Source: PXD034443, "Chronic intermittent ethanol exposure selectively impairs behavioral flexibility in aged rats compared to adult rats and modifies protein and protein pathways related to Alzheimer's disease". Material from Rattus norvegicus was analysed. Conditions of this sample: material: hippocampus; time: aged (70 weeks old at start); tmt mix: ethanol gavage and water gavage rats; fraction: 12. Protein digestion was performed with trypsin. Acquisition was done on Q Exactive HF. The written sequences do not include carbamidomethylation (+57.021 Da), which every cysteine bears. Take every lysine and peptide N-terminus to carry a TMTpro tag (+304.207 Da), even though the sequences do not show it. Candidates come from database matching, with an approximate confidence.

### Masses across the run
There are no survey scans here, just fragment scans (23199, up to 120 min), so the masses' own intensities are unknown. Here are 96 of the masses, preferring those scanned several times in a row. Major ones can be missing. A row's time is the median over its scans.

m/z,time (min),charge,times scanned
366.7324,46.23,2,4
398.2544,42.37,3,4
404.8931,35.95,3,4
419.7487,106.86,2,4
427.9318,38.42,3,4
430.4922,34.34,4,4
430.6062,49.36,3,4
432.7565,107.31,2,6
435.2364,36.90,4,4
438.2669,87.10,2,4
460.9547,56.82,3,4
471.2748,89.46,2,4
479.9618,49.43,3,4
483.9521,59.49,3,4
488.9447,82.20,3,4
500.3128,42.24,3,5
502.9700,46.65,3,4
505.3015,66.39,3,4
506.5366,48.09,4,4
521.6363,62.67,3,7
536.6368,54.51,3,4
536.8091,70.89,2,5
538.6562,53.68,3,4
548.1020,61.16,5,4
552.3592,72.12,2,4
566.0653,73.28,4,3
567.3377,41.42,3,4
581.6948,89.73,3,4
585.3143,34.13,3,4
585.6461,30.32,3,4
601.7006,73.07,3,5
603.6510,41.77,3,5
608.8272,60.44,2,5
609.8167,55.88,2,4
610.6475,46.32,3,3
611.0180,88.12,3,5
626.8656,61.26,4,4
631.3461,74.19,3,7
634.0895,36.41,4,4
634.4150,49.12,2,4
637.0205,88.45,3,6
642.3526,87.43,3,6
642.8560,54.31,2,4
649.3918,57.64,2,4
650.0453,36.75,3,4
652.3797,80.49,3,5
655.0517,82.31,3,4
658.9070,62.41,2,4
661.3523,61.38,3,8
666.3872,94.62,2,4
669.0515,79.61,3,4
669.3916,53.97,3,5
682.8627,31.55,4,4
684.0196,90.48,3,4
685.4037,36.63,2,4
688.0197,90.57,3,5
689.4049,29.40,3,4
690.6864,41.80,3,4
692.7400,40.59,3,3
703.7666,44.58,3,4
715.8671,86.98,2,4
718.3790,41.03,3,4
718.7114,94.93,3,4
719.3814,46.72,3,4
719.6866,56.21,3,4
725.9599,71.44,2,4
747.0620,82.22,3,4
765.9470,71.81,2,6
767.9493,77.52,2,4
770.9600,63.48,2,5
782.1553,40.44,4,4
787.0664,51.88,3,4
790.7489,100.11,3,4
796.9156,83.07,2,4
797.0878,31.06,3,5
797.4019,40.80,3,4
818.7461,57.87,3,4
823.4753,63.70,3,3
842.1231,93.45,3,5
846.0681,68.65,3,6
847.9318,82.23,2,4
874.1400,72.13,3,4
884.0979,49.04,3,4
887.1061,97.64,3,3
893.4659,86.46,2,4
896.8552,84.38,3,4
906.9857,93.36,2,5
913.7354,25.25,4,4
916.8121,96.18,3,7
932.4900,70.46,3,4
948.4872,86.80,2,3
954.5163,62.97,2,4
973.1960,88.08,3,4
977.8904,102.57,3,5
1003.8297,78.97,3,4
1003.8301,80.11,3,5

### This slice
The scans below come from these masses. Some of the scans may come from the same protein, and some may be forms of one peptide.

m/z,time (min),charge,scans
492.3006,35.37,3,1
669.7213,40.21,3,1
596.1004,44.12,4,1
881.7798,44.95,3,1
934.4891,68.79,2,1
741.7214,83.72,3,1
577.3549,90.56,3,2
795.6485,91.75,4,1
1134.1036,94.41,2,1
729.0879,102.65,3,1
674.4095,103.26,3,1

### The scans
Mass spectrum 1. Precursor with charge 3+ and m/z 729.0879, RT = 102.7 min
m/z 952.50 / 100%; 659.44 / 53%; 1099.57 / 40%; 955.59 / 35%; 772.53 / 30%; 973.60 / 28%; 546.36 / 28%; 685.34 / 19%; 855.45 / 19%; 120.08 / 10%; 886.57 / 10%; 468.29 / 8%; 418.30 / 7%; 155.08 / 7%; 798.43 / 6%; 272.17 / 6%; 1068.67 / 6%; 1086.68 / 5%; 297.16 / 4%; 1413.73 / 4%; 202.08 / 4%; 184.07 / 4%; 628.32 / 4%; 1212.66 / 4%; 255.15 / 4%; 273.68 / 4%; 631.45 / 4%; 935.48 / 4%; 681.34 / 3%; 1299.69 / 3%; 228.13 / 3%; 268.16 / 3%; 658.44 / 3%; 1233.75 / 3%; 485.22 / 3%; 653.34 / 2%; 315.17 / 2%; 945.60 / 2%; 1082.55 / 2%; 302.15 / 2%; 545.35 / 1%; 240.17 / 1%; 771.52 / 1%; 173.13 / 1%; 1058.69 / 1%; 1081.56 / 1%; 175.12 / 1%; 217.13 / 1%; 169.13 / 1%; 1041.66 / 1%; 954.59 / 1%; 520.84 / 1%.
Explained peaks: y(1) = 175.12, y(2) = 272.17, y(4) = 468.29, y(5) = 628.32, y(6) = 685.34, y(7) = 798.43, y(8) = 855.45, y(9) = 952.50, y(10) = 1099.57, y(11) = 1212.66, y(12) = 1299.69, y(13) = 1413.73, b(1) = 418.30, b(2) = 546.36, b(3) = 659.44, b(4) = 772.53, b(5) = 886.57, b(6) = 973.60, b(7) = 1086.68, b(8) = 1233.75, y(2)-17 = 255.15, y(9)-17 = 935.48, y(10)-17 = 1082.55, b(6)-18 = 955.59, b(7)-18 = 1068.67, a(3) = 631.45, a(6) = 945.60, a(7) = 1058.69, PG internal = 155.08, NS-18 internal = 184.07, NS internal = 202.08, LN internal = 228.13, PGI internal = 268.16, LNS-18 internal = 297.16, FPG internal = 302.15, LNS internal = 315.17, PGIGC internal = 485.22, imm(F) = 120.08
Proposed peptide: LQILNSIFPGIGCPVPR
Certainty: very high

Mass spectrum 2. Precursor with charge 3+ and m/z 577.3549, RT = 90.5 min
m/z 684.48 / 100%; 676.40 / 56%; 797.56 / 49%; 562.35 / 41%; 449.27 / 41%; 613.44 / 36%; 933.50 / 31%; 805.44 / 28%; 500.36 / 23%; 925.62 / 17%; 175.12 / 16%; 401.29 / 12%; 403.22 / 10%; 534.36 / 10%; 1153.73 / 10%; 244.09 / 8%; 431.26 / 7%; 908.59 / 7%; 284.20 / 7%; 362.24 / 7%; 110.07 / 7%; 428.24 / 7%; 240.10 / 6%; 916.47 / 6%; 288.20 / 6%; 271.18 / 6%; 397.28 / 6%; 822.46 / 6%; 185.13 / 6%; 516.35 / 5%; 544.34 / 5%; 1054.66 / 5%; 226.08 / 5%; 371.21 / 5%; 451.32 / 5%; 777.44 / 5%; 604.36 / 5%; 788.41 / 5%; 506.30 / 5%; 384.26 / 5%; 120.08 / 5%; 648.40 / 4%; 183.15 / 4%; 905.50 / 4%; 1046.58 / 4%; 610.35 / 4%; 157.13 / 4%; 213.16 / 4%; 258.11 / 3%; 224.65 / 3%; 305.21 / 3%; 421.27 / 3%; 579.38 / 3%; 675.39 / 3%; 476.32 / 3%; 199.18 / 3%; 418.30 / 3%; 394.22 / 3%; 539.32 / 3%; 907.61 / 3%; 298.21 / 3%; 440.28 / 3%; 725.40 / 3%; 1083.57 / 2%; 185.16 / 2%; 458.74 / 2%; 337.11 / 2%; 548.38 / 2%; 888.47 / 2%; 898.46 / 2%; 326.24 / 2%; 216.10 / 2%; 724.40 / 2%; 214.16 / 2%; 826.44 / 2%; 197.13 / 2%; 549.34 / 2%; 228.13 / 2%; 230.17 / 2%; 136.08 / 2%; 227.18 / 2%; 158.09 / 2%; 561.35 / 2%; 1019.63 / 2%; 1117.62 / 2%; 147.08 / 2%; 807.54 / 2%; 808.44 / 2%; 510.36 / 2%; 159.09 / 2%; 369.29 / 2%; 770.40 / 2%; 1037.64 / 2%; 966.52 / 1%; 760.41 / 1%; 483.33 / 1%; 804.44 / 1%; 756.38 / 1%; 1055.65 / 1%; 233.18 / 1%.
Explained peaks: y(1) = 175.12, y(2) = 288.20, y(3) = 401.29, y(4) = 500.36, y(5) = 613.44, y(6) = 684.48, y(7) = 797.56, y(8) = 925.62, y(9) = 1054.66, b(1) = 362.24, b(2) = 449.27, b(3) = 562.35, b(4) = 676.40, b(5) = 805.44, b(6) = 933.50, b(7) = 1046.58, b(8) = 1117.62, y(1)-17 = 158.09, y(2)-17 = 271.18, y(3)-17 = 384.26, y(4)-17 = 483.33, y(8)-17 = 908.59, y(9)-17 = 1037.64, b(2)-18 = 431.26, b(3)-18 = 544.34, b(5)-17 = 788.41, b(6)-17 = 916.47, a(2) = 421.27, a(3) = 534.36, a(4) = 648.40, a(5) = 777.44, a(6) = 905.50, IA-28 internal = 157.13, IA internal = 185.13, LV-28 internal = 185.16, LI-28 internal = 199.18, LV internal = 213.16, NE-28 internal = 216.10, NE-18 internal = 226.08, LI internal = 227.18, LN internal = 228.13, EQ-18 internal = 240.10, NE internal = 244.09, EQ internal = 258.11, ALV internal = 284.20, IAL internal = 298.21, LVL internal = 326.24, IALV internal = 397.28, intact tag = 305.21
Proposed peptide: GSLNEQIALVLIR
Certainty: very high

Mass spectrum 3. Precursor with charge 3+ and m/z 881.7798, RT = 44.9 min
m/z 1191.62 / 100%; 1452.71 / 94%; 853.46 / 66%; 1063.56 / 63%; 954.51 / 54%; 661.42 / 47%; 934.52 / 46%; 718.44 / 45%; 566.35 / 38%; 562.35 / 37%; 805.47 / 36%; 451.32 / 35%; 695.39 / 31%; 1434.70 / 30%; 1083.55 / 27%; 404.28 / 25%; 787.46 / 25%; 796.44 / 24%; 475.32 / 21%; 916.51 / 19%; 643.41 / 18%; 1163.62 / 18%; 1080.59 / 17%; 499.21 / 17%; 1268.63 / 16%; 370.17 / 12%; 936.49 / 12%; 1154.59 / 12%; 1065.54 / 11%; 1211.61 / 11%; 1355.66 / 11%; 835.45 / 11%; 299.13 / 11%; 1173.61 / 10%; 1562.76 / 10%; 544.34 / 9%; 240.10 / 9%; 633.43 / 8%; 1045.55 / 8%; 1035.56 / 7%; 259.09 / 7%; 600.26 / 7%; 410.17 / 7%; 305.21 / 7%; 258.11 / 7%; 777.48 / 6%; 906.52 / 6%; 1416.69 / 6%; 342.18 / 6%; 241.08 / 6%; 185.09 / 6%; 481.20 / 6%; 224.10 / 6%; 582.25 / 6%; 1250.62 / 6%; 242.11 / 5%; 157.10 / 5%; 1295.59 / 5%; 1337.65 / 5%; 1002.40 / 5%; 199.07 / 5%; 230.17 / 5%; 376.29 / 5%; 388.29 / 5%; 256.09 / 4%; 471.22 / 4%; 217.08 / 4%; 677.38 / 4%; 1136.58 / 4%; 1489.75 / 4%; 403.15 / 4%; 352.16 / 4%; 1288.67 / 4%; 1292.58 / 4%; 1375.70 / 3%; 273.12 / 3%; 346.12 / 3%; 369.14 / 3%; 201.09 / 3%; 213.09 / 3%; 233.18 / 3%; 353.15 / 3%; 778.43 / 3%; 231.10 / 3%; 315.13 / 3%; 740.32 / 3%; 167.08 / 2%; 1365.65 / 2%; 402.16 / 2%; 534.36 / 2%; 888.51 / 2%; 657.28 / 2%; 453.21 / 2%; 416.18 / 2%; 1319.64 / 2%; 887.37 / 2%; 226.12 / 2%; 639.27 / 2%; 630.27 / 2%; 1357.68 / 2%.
Explained peaks: y(1) = 451.32, y(2) = 566.35, y(3) = 695.39, y(4) = 796.44, y(5) = 853.46, y(6) = 954.51, y(7) = 1083.55, y(8) = 1154.59, y(9) = 1211.61, y(10) = 1268.63, y(11) = 1355.66, y(12) = 1452.71, b(1) = 404.28, b(2) = 475.32, b(3) = 562.35, b(4) = 661.42, b(5) = 718.44, b(6) = 805.47, b(7) = 934.52, b(8) = 1063.56, b(9) = 1191.62, b(10) = 1288.67, b(11) = 1375.70, b(13) = 1489.75, y(3)-18 = 677.38, y(4)-18 = 778.43, y(5)-18 = 835.45, y(6)-18 = 936.49, y(7)-18 = 1065.54, y(8)-18 = 1136.58, y(10)-18 = 1250.62, y(11)-18 = 1337.65, y(12)-18 = 1434.70, y(13)-18 = 1562.76, b(3)-18 = 544.34, b(4)-18 = 643.41, b(6)-18 = 787.46, b(7)-18 = 916.51, b(8)-18 = 1045.55, b(9)-18 = 1173.61, b(11)-18 = 1357.68, a(1) = 376.29, a(3) = 534.36, a(4) = 633.43, a(6) = 777.48, a(7) = 906.52, a(8) = 1035.56, a(9) = 1163.62, VG internal = 157.10, PS-18 internal = 167.08, PS internal = 185.09, SE-18 internal = 199.07, AE internal = 201.09, ET-18 internal = 213.09, SE internal = 217.08, PSG-18 internal = 224.10, QP internal = 226.12, ET internal = 231.10, EQ-18 internal = 240.10, EE-18 internal = 241.08, PSG internal = 242.11, EQ internal = 258.11, EE internal = 259.09, SGGA internal = 273.12, PSGG internal = 299.13, GGAE internal = 315.13, SEE internal = 346.12, QPSG internal = 370.17, GSEE internal = 403.15, PSGGAE internal = 499.21, intact tag = 305.21
Proposed peptide: VASVGSEEQPSGGAETGTEDK
Certainty: very high

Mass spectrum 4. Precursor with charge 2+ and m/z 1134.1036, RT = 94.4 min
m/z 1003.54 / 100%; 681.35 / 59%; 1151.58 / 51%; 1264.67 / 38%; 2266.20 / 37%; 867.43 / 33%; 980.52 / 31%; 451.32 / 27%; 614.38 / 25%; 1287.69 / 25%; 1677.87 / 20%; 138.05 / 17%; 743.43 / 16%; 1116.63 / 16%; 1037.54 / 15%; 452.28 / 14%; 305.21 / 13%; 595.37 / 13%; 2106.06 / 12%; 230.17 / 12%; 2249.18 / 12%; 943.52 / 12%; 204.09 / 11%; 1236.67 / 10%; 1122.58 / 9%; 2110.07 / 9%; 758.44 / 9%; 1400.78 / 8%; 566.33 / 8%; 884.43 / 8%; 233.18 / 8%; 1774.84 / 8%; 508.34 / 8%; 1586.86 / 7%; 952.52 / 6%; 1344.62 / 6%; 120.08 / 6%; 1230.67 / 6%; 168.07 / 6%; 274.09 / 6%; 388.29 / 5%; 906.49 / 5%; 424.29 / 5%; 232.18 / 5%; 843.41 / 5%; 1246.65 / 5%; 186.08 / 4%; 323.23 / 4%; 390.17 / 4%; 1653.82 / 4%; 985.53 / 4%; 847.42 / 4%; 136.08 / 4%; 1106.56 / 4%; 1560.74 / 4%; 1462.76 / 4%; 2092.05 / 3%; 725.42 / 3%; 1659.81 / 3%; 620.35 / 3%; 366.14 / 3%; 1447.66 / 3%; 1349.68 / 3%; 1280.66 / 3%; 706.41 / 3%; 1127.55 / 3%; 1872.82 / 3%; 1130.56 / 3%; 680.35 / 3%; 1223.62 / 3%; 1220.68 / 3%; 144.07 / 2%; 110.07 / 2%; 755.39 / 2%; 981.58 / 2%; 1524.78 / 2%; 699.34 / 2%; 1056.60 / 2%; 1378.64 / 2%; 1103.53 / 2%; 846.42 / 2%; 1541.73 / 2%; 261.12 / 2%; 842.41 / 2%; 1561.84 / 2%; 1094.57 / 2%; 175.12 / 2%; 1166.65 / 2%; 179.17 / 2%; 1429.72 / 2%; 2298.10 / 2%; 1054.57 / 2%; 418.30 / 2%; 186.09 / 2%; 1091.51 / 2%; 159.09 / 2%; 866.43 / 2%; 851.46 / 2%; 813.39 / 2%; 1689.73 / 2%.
Explained peaks: y(1) = 451.32, y(2) = 614.38, y(3) = 743.43, y(4) = 906.49, y(5) = 1003.54, y(6) = 1116.63, y(7) = 1230.67, y(8) = 1287.69, y(9) = 1400.78, y(10) = 1586.86, b(1) = 452.28, b(2) = 566.33, b(3) = 681.35, b(4) = 867.43, b(5) = 980.52, b(6) = 1037.54, b(7) = 1151.58, b(8) = 1264.67, b(10) = 1524.78, b(11) = 1653.82, y(3)-18 = 725.42, y(5)-18 = 985.53, b(8)-18 = 1246.65, a(1) = 424.29, a(5) = 952.52, a(8) = 1236.67, PY internal = 261.12, PYE internal = 390.17, imm(F) = 120.08, imm(Y) = 136.08, imm(W) = 159.09, intact tag = 305.21
Proposed peptide: FNDWLGNLPYEYK
Certainty: very high

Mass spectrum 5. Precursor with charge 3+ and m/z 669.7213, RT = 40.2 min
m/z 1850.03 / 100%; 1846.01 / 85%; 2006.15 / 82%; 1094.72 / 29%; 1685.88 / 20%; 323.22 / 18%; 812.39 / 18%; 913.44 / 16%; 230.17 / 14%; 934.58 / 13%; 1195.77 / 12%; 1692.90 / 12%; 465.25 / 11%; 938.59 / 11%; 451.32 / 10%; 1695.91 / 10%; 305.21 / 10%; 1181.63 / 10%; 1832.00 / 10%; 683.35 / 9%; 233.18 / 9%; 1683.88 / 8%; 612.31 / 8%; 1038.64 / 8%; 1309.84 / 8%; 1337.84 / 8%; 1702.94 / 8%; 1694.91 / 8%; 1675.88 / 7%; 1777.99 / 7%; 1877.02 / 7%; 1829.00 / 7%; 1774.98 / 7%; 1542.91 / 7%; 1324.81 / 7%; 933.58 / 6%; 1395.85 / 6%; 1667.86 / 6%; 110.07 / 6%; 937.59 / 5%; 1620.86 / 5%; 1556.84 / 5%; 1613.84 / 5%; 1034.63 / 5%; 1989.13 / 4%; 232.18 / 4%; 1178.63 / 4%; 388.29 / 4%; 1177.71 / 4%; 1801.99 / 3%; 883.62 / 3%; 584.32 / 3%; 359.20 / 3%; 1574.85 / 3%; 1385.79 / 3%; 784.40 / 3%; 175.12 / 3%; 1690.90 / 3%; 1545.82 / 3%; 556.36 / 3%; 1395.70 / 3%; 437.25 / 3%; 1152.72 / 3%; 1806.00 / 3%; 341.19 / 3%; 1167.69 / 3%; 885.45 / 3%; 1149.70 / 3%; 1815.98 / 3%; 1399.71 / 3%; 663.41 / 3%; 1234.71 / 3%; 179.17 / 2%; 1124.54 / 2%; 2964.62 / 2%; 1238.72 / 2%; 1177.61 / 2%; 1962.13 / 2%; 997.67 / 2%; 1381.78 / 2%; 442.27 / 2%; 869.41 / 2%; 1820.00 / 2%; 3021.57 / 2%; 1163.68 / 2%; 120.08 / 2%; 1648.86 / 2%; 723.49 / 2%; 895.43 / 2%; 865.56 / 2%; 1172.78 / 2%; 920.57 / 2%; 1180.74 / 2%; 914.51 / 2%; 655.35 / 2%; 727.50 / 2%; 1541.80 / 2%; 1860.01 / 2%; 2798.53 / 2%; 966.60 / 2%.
Explained peaks: y(1) = 451.32, y(2) = 883.62, y(3) = 997.67, y(4) = 1094.72, y(5) = 1195.77, y(6) = 1324.81, y(6)^3+ = 442.27, y(7) = 1395.85, y(8) = 1542.91, b(1) = 465.25, b(2) = 612.31, b(3) = 683.35, b(4) = 812.39, b(5) = 913.44, b(7) = 1124.54, b(8) = 1556.84, b(5)-18 = 895.43, a(1) = 437.25, a(2) = 584.32, a(3) = 655.35, a(4) = 784.40, a(5) = 885.45, imm(F) = 120.08, intact tag = 305.21
Proposed peptide: CFAETPNKK
Certainty: very high

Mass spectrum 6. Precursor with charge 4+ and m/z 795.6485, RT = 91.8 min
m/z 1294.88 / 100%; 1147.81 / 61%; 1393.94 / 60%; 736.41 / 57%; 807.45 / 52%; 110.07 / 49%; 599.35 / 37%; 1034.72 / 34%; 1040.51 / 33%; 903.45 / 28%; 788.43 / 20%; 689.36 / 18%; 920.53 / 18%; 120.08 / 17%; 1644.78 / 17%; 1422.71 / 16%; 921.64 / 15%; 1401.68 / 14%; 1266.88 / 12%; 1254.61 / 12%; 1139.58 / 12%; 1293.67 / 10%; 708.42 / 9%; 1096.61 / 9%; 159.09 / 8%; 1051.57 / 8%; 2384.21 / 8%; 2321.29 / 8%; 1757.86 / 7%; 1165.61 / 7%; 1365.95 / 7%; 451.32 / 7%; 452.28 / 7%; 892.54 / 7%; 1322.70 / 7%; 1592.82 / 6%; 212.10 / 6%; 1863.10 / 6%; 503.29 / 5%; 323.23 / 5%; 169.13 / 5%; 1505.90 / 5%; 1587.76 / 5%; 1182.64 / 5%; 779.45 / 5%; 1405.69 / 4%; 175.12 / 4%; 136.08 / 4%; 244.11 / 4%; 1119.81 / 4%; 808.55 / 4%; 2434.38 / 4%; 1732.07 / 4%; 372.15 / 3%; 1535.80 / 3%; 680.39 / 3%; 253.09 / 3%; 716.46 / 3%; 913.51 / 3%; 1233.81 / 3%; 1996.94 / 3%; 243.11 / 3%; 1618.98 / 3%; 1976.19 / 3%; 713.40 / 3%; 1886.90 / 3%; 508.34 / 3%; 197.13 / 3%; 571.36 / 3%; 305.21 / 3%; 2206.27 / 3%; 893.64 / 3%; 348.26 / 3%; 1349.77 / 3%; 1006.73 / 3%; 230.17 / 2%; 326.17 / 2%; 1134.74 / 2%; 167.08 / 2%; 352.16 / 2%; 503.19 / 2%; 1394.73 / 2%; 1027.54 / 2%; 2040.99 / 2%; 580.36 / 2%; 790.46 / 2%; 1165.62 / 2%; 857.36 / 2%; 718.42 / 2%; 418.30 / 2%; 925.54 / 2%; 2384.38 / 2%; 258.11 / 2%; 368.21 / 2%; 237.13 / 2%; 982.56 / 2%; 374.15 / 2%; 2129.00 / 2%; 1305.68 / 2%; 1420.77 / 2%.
Explained peaks: y(1) = 175.12, y(4) = 503.29, y(6) = 689.36, y(7) = 788.43, y(8) = 903.45, y(9) = 1040.51, y(10) = 1139.58, y(11) = 1254.61, y(12) = 1401.68, y(13) = 1587.76, y(14) = 1644.78, y(15) = 1757.86, y(16) = 1886.90, y(18) = 2129.00, b(1) = 452.28, b(2) = 599.35, b(3) = 736.41, b(4) = 807.45, b(5) = 920.53, b(6) = 1051.57, b(7) = 1165.61, b(8) = 1293.67, b(9) = 1422.71, b(10) = 1535.80, b(11) = 1592.82, b(14) = 2040.99, y(17)-18 = 1996.94, b(9)-17 = 1405.69, a(2) = 571.36, a(3) = 708.42, a(4) = 779.45, a(5) = 892.54, a(9) = 1394.73, VH internal = 237.13, NQ internal = 243.11, GW internal = 244.11, HD internal = 253.09, QE internal = 258.11, DVH internal = 352.16, NQE internal = 372.15, MNQ internal = 374.15, MNQE internal = 503.19, imm(H) = 110.07, imm(F) = 120.08, imm(W) = 159.09, intact tag = 305.21
Proposed peptide: FFHAIMNQEIGWFDVHDVGELNTR
Certainty: very high

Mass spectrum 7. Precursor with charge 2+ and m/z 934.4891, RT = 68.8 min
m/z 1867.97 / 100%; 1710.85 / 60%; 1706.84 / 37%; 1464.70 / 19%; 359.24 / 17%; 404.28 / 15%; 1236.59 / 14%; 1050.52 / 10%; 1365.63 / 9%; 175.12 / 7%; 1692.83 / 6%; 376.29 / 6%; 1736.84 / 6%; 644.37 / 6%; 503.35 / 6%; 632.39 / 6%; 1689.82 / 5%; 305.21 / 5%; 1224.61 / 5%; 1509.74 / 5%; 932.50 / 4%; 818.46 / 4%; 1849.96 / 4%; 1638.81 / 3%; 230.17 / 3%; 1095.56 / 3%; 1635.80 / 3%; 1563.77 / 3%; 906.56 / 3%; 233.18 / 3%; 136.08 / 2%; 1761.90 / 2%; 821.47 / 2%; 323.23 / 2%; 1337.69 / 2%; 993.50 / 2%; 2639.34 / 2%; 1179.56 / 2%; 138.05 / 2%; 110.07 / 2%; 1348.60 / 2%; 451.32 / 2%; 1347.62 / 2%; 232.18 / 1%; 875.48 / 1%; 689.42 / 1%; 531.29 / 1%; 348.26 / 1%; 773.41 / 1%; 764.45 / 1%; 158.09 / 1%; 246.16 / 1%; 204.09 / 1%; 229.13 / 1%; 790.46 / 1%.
Explained peaks: y(1) = 175.12, y(2) = 246.16, y(3) = 359.24, y(5) = 531.29, y(6) = 644.37, y(7) = 773.41, y(9) = 993.50, y(10) = 1050.52, y(11) = 1179.56, y(12) = 1236.59, y(13) = 1365.63, y(14) = 1464.70, b(1) = 404.28, b(2) = 503.35, b(3) = 632.39, b(4) = 689.42, b(5) = 818.46, b(6) = 875.48, b(7) = 932.50, b(8) = 1095.56, b(9) = 1224.61, b(10) = 1337.69, b(12) = 1509.74, y(1)-17 = 158.09, y(2)-17 = 229.13, y(13)-18 = 1347.62, y(13)-17 = 1348.60, a(1) = 376.29, a(5) = 790.46, p = 1867.97, imm(Y) = 136.08, intact tag = 305.21
Proposed peptide: VVEGEGGYELGDLAR
Certainty: very high

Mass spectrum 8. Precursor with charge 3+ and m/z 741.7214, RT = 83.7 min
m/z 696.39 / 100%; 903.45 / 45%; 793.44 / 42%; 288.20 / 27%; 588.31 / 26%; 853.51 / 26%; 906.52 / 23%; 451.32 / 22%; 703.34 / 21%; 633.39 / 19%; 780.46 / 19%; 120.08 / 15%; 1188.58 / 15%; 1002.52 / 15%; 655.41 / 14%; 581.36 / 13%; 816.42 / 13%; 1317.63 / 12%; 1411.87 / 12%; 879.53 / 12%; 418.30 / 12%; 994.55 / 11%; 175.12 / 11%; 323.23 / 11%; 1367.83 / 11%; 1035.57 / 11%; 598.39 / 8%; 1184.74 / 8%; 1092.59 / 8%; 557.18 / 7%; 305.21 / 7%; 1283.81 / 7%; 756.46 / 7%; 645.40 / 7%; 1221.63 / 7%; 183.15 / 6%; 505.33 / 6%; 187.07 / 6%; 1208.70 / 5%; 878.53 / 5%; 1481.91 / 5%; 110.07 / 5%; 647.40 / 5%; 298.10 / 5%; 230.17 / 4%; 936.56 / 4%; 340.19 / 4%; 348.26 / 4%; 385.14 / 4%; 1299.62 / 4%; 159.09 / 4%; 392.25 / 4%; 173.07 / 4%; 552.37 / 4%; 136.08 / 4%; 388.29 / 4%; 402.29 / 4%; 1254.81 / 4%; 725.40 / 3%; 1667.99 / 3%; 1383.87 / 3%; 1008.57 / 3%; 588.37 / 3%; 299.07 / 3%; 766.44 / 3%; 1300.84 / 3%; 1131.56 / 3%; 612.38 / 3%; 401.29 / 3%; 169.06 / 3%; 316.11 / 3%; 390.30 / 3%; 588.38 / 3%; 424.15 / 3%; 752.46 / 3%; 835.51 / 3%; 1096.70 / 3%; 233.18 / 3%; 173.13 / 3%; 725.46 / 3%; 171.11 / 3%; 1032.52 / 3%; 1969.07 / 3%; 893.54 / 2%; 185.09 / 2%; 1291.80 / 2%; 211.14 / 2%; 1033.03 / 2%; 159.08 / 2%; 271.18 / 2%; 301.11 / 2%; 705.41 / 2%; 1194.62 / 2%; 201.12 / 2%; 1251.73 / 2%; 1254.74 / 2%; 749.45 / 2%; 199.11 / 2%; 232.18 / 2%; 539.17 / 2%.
Explained peaks: y(1) = 175.12, y(2) = 288.20, y(5) = 588.31, y(6) = 703.34, y(7) = 816.42, y(8) = 903.45, y(9) = 1002.52, y(10) = 1131.56, y(11) = 1188.58, y(12) = 1317.63, b(1) = 418.30, b(2) = 581.36, b(3) = 696.39, b(4) = 793.44, b(5) = 906.52, b(6) = 1035.57, b(7) = 1092.59, b(8) = 1221.63, y(2)-17 = 271.18, y(12)-18 = 1299.62, a(1) = 390.30, a(5) = 878.53, EG-28 internal = 159.08, EG-18 internal = 169.06, SI-28 internal = 173.13, PI-28 internal = 183.15, EG internal = 187.07, SI internal = 201.12, PI internal = 211.14, EGE-18 internal = 298.10, DGQ internal = 301.11, EGE internal = 316.11, PIE internal = 340.19, imm(Y) = 136.08, intact tag = 305.21
Proposed peptide: LYDPIEGEVSIDGQDIR
Certainty: very high

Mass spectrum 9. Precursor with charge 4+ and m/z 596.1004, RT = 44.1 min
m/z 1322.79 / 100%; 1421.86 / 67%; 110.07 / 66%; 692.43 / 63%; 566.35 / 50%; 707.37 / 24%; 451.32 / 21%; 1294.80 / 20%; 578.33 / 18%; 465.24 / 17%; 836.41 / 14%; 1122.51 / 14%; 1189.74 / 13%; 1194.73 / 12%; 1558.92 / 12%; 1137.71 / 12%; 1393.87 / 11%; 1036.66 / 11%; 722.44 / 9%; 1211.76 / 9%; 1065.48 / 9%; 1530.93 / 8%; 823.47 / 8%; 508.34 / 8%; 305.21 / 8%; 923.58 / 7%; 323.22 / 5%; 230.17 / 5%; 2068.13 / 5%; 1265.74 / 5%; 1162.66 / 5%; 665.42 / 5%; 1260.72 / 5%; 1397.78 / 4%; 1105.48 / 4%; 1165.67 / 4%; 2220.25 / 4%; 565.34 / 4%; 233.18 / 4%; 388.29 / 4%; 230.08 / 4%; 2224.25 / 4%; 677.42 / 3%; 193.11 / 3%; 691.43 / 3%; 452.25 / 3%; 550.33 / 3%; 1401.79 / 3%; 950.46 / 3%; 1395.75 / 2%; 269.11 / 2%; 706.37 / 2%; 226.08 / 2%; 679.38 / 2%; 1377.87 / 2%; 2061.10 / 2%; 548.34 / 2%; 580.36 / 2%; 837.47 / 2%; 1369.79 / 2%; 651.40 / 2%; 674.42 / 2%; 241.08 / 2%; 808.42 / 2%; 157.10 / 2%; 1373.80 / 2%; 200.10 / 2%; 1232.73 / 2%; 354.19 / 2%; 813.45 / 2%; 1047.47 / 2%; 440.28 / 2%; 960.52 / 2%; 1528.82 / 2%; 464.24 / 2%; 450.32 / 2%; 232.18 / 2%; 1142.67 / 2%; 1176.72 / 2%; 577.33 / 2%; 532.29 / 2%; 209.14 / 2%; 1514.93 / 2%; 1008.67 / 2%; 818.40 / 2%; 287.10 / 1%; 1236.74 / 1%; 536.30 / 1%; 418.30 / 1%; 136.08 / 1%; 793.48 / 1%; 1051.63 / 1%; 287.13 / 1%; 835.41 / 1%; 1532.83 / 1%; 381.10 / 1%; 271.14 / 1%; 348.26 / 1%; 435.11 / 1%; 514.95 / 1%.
Explained peaks: y(1) = 451.32, y(2) = 508.34, y(4) = 692.43, y(5) = 823.47, y(6) = 960.52, b(3) = 923.58, b(4) = 1036.66, b(5) = 1137.71, b(6) = 1194.73, b(7) = 1322.79, b(8) = 1421.86, b(9) = 1558.92, y(4)-18 = 674.42, b(6)-18 = 1176.72, a(4) = 1008.67, a(7) = 1294.80, a(8) = 1393.87, a(9) = 1530.93, HM internal = 269.11, TGQ internal = 287.13, imm(H) = 110.07, intact tag = 305.21
Proposed peptide: KGEITGQVHMPSGK
Certainty: very high

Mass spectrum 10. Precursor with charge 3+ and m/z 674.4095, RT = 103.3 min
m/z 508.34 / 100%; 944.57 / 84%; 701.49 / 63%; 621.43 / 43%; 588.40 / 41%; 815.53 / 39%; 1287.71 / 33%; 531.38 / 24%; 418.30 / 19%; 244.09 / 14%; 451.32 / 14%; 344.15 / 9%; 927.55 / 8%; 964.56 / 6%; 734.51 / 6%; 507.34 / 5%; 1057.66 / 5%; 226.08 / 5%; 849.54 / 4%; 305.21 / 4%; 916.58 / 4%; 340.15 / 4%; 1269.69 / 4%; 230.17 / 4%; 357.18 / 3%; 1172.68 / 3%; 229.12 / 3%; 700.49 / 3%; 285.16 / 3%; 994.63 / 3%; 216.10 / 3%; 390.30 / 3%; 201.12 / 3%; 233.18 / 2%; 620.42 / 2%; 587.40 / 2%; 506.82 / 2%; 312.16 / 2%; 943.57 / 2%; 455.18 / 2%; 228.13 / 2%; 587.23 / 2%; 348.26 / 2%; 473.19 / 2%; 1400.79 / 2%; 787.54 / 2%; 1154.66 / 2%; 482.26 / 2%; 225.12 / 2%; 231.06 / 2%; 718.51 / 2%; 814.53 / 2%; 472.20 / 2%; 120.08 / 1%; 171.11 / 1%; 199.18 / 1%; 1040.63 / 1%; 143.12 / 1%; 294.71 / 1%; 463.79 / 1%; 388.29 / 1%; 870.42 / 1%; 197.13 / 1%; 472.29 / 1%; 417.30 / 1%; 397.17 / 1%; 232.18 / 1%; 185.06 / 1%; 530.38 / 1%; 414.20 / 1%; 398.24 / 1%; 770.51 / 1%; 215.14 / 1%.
Explained peaks: y(1) = 451.32, y(2) = 508.34, y(3) = 621.43, y(4) = 734.51, y(5) = 849.54, y(6) = 964.56, b(1) = 418.30, b(2) = 531.38, b(3) = 588.40, b(4) = 701.49, b(5) = 815.53, b(6) = 944.57, b(7) = 1057.66, b(8) = 1172.68, b(9) = 1287.71, b(10) = 1400.79, b(6)-17 = 927.55, b(7)-17 = 1040.63, b(9)-18 = 1269.69, a(1) = 390.30, a(5) = 787.54, a(6) = 916.58, LG-28 internal = 143.12, LG internal = 171.11, LD-28 internal = 201.12, NE-28 internal = 216.10, NE-18 internal = 226.08, LN internal = 228.13, LD internal = 229.12, DD internal = 231.06, NE internal = 244.09, GLN internal = 285.16, LDD internal = 344.15, LNE internal = 357.18, LGLN internal = 398.24, GLNE internal = 414.20, NELD internal = 472.20, ELDD internal = 473.19, intact tag = 305.21
Proposed peptide: LLGLNELDDLLGK
Certainty: very high

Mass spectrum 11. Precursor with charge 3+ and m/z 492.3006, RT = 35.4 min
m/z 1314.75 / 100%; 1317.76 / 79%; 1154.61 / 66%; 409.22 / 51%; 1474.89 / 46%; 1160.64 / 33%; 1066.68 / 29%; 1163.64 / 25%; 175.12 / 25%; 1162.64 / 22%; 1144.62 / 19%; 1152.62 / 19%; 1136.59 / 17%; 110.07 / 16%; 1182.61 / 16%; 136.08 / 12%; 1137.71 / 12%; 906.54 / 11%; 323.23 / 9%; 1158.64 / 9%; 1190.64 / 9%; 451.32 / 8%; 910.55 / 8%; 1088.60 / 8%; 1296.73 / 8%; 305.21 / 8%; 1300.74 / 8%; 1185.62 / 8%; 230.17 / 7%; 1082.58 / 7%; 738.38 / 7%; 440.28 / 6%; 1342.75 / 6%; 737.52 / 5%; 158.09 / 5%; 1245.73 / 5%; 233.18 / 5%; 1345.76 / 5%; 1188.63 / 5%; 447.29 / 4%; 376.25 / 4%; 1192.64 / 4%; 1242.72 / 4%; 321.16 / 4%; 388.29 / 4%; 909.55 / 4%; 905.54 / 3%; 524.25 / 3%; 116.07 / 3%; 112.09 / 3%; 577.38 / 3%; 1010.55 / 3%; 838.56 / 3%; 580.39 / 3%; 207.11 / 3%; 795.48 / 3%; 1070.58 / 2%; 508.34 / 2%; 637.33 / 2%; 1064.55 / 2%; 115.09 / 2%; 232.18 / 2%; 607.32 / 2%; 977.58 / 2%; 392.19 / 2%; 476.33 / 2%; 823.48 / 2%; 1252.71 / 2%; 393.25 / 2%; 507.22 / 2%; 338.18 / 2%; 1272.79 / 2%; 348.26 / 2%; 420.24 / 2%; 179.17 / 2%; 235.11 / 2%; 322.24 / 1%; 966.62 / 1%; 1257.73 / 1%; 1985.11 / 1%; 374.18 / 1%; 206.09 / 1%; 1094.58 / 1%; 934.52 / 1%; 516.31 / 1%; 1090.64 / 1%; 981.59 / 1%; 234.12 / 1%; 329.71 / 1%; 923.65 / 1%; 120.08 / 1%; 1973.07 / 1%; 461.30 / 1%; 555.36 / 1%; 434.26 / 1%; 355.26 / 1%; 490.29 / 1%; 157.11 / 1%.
Explained peaks: y(1) = 175.12, y(2) = 338.18, y(3) = 409.22, y(4) = 524.25, y(5) = 637.33, y(6) = 738.38, b(1) = 737.52, b(2) = 838.56, b(3)^2+ = 476.33, b(4) = 1066.68, b(5) = 1137.71, y(1)-18 = 157.11, y(1)-17 = 158.09, y(2)-17 = 321.16, y(3)-17 = 392.19, y(4)-17 = 507.22, a(3) = 923.65, p = 1474.89, imm(R-17) = 112.09, imm(Y) = 136.08, intact tag = 305.21
Proposed peptide: KTLDAYR
Certainty: very high

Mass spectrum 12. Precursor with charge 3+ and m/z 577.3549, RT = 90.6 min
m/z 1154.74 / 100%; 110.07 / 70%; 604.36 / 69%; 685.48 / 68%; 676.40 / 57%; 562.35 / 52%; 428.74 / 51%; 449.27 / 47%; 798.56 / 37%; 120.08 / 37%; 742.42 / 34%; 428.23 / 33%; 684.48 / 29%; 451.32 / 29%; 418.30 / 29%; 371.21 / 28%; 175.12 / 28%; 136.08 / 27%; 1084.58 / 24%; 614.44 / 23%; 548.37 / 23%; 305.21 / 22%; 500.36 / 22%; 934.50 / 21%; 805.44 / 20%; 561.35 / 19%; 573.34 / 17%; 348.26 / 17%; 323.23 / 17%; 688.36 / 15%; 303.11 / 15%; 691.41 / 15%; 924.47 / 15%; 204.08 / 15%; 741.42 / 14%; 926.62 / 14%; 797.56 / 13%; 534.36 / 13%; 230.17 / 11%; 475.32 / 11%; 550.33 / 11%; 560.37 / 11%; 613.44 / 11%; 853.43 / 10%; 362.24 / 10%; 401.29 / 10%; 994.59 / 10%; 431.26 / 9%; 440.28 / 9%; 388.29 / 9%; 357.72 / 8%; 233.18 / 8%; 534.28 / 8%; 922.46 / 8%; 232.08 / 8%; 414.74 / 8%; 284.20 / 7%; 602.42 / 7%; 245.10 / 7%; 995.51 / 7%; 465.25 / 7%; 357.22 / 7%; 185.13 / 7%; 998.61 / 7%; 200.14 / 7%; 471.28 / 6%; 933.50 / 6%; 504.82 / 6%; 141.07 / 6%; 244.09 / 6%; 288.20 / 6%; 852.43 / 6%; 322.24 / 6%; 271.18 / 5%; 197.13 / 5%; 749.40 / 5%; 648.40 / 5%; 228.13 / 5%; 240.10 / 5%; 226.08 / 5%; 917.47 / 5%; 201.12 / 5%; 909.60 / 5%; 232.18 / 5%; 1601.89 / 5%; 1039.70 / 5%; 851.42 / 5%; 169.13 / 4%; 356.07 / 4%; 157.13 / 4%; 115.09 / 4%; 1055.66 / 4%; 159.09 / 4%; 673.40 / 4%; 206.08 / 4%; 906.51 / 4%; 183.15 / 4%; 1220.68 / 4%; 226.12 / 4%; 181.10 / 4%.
The same precursor as scan 2 and at about the same time. Shared peaks include that scan's b(6), y(1), y(2), y(3), y(4), y(5), y(6) and y(7).
Explained peaks: y(1) = 175.12, y(2) = 288.20, y(3) = 401.29, y(4) = 500.36, y(5) = 613.44, y(6) = 684.48, y(7) = 797.56, b(1) = 362.24, b(2) = 449.27, b(3) = 562.35, b(4) = 676.40, b(5) = 805.44, b(6) = 933.50, y(2)-17 = 271.18, b(2)-18 = 431.26, a(3) = 534.36, a(4) = 648.40, ALV internal = 284.20, intact tag = 305.21
Proposed peptide: GSLNEQIALVLIR
Certainty: very high

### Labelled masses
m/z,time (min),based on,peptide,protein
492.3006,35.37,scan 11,KTLDAYR,Pkp4
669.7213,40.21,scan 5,CFAETPNKK,Eftud2
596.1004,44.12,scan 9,KGEITGQVHMPSGK,Flnb
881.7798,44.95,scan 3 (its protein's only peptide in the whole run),VASVGSEEQPSGGAETGTEDK,Mtpap (rests on one peptide)
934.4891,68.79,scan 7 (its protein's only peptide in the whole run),VVEGEGGYELGDLAR,Plppr3 (rests on one peptide)
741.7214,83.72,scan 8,LYDPIEGEVSIDGQDIR,Abcb1a
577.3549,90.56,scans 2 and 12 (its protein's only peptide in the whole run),GSLNEQIALVLIR,Acbd5 (rests on one peptide)
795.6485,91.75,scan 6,FFHAIMNQEIGWFDVHDVGELNTR,Abcb1a
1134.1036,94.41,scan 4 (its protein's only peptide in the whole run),FNDWLGNLPYEYK,Mpped2 (rests on one peptide)
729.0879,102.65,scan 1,LQILNSIFPGIGCPVPR,Marchf5
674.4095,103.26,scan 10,LLGLNELDDLLGK,Pkp4

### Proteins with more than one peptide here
- Scans 6 and 8: 2 peptides of P-type phospholipid transporter (Abcb1a, A0A9K3Y745). These scans cover residues 143-166 and 435-451 of its 1272 residues.
- Scans 10 and 11: 2 peptides of Plakophilin 4 (Pkp4, F1M2K6). These scans cover residues 717-729 and 1078-1084 of its 1146 residues.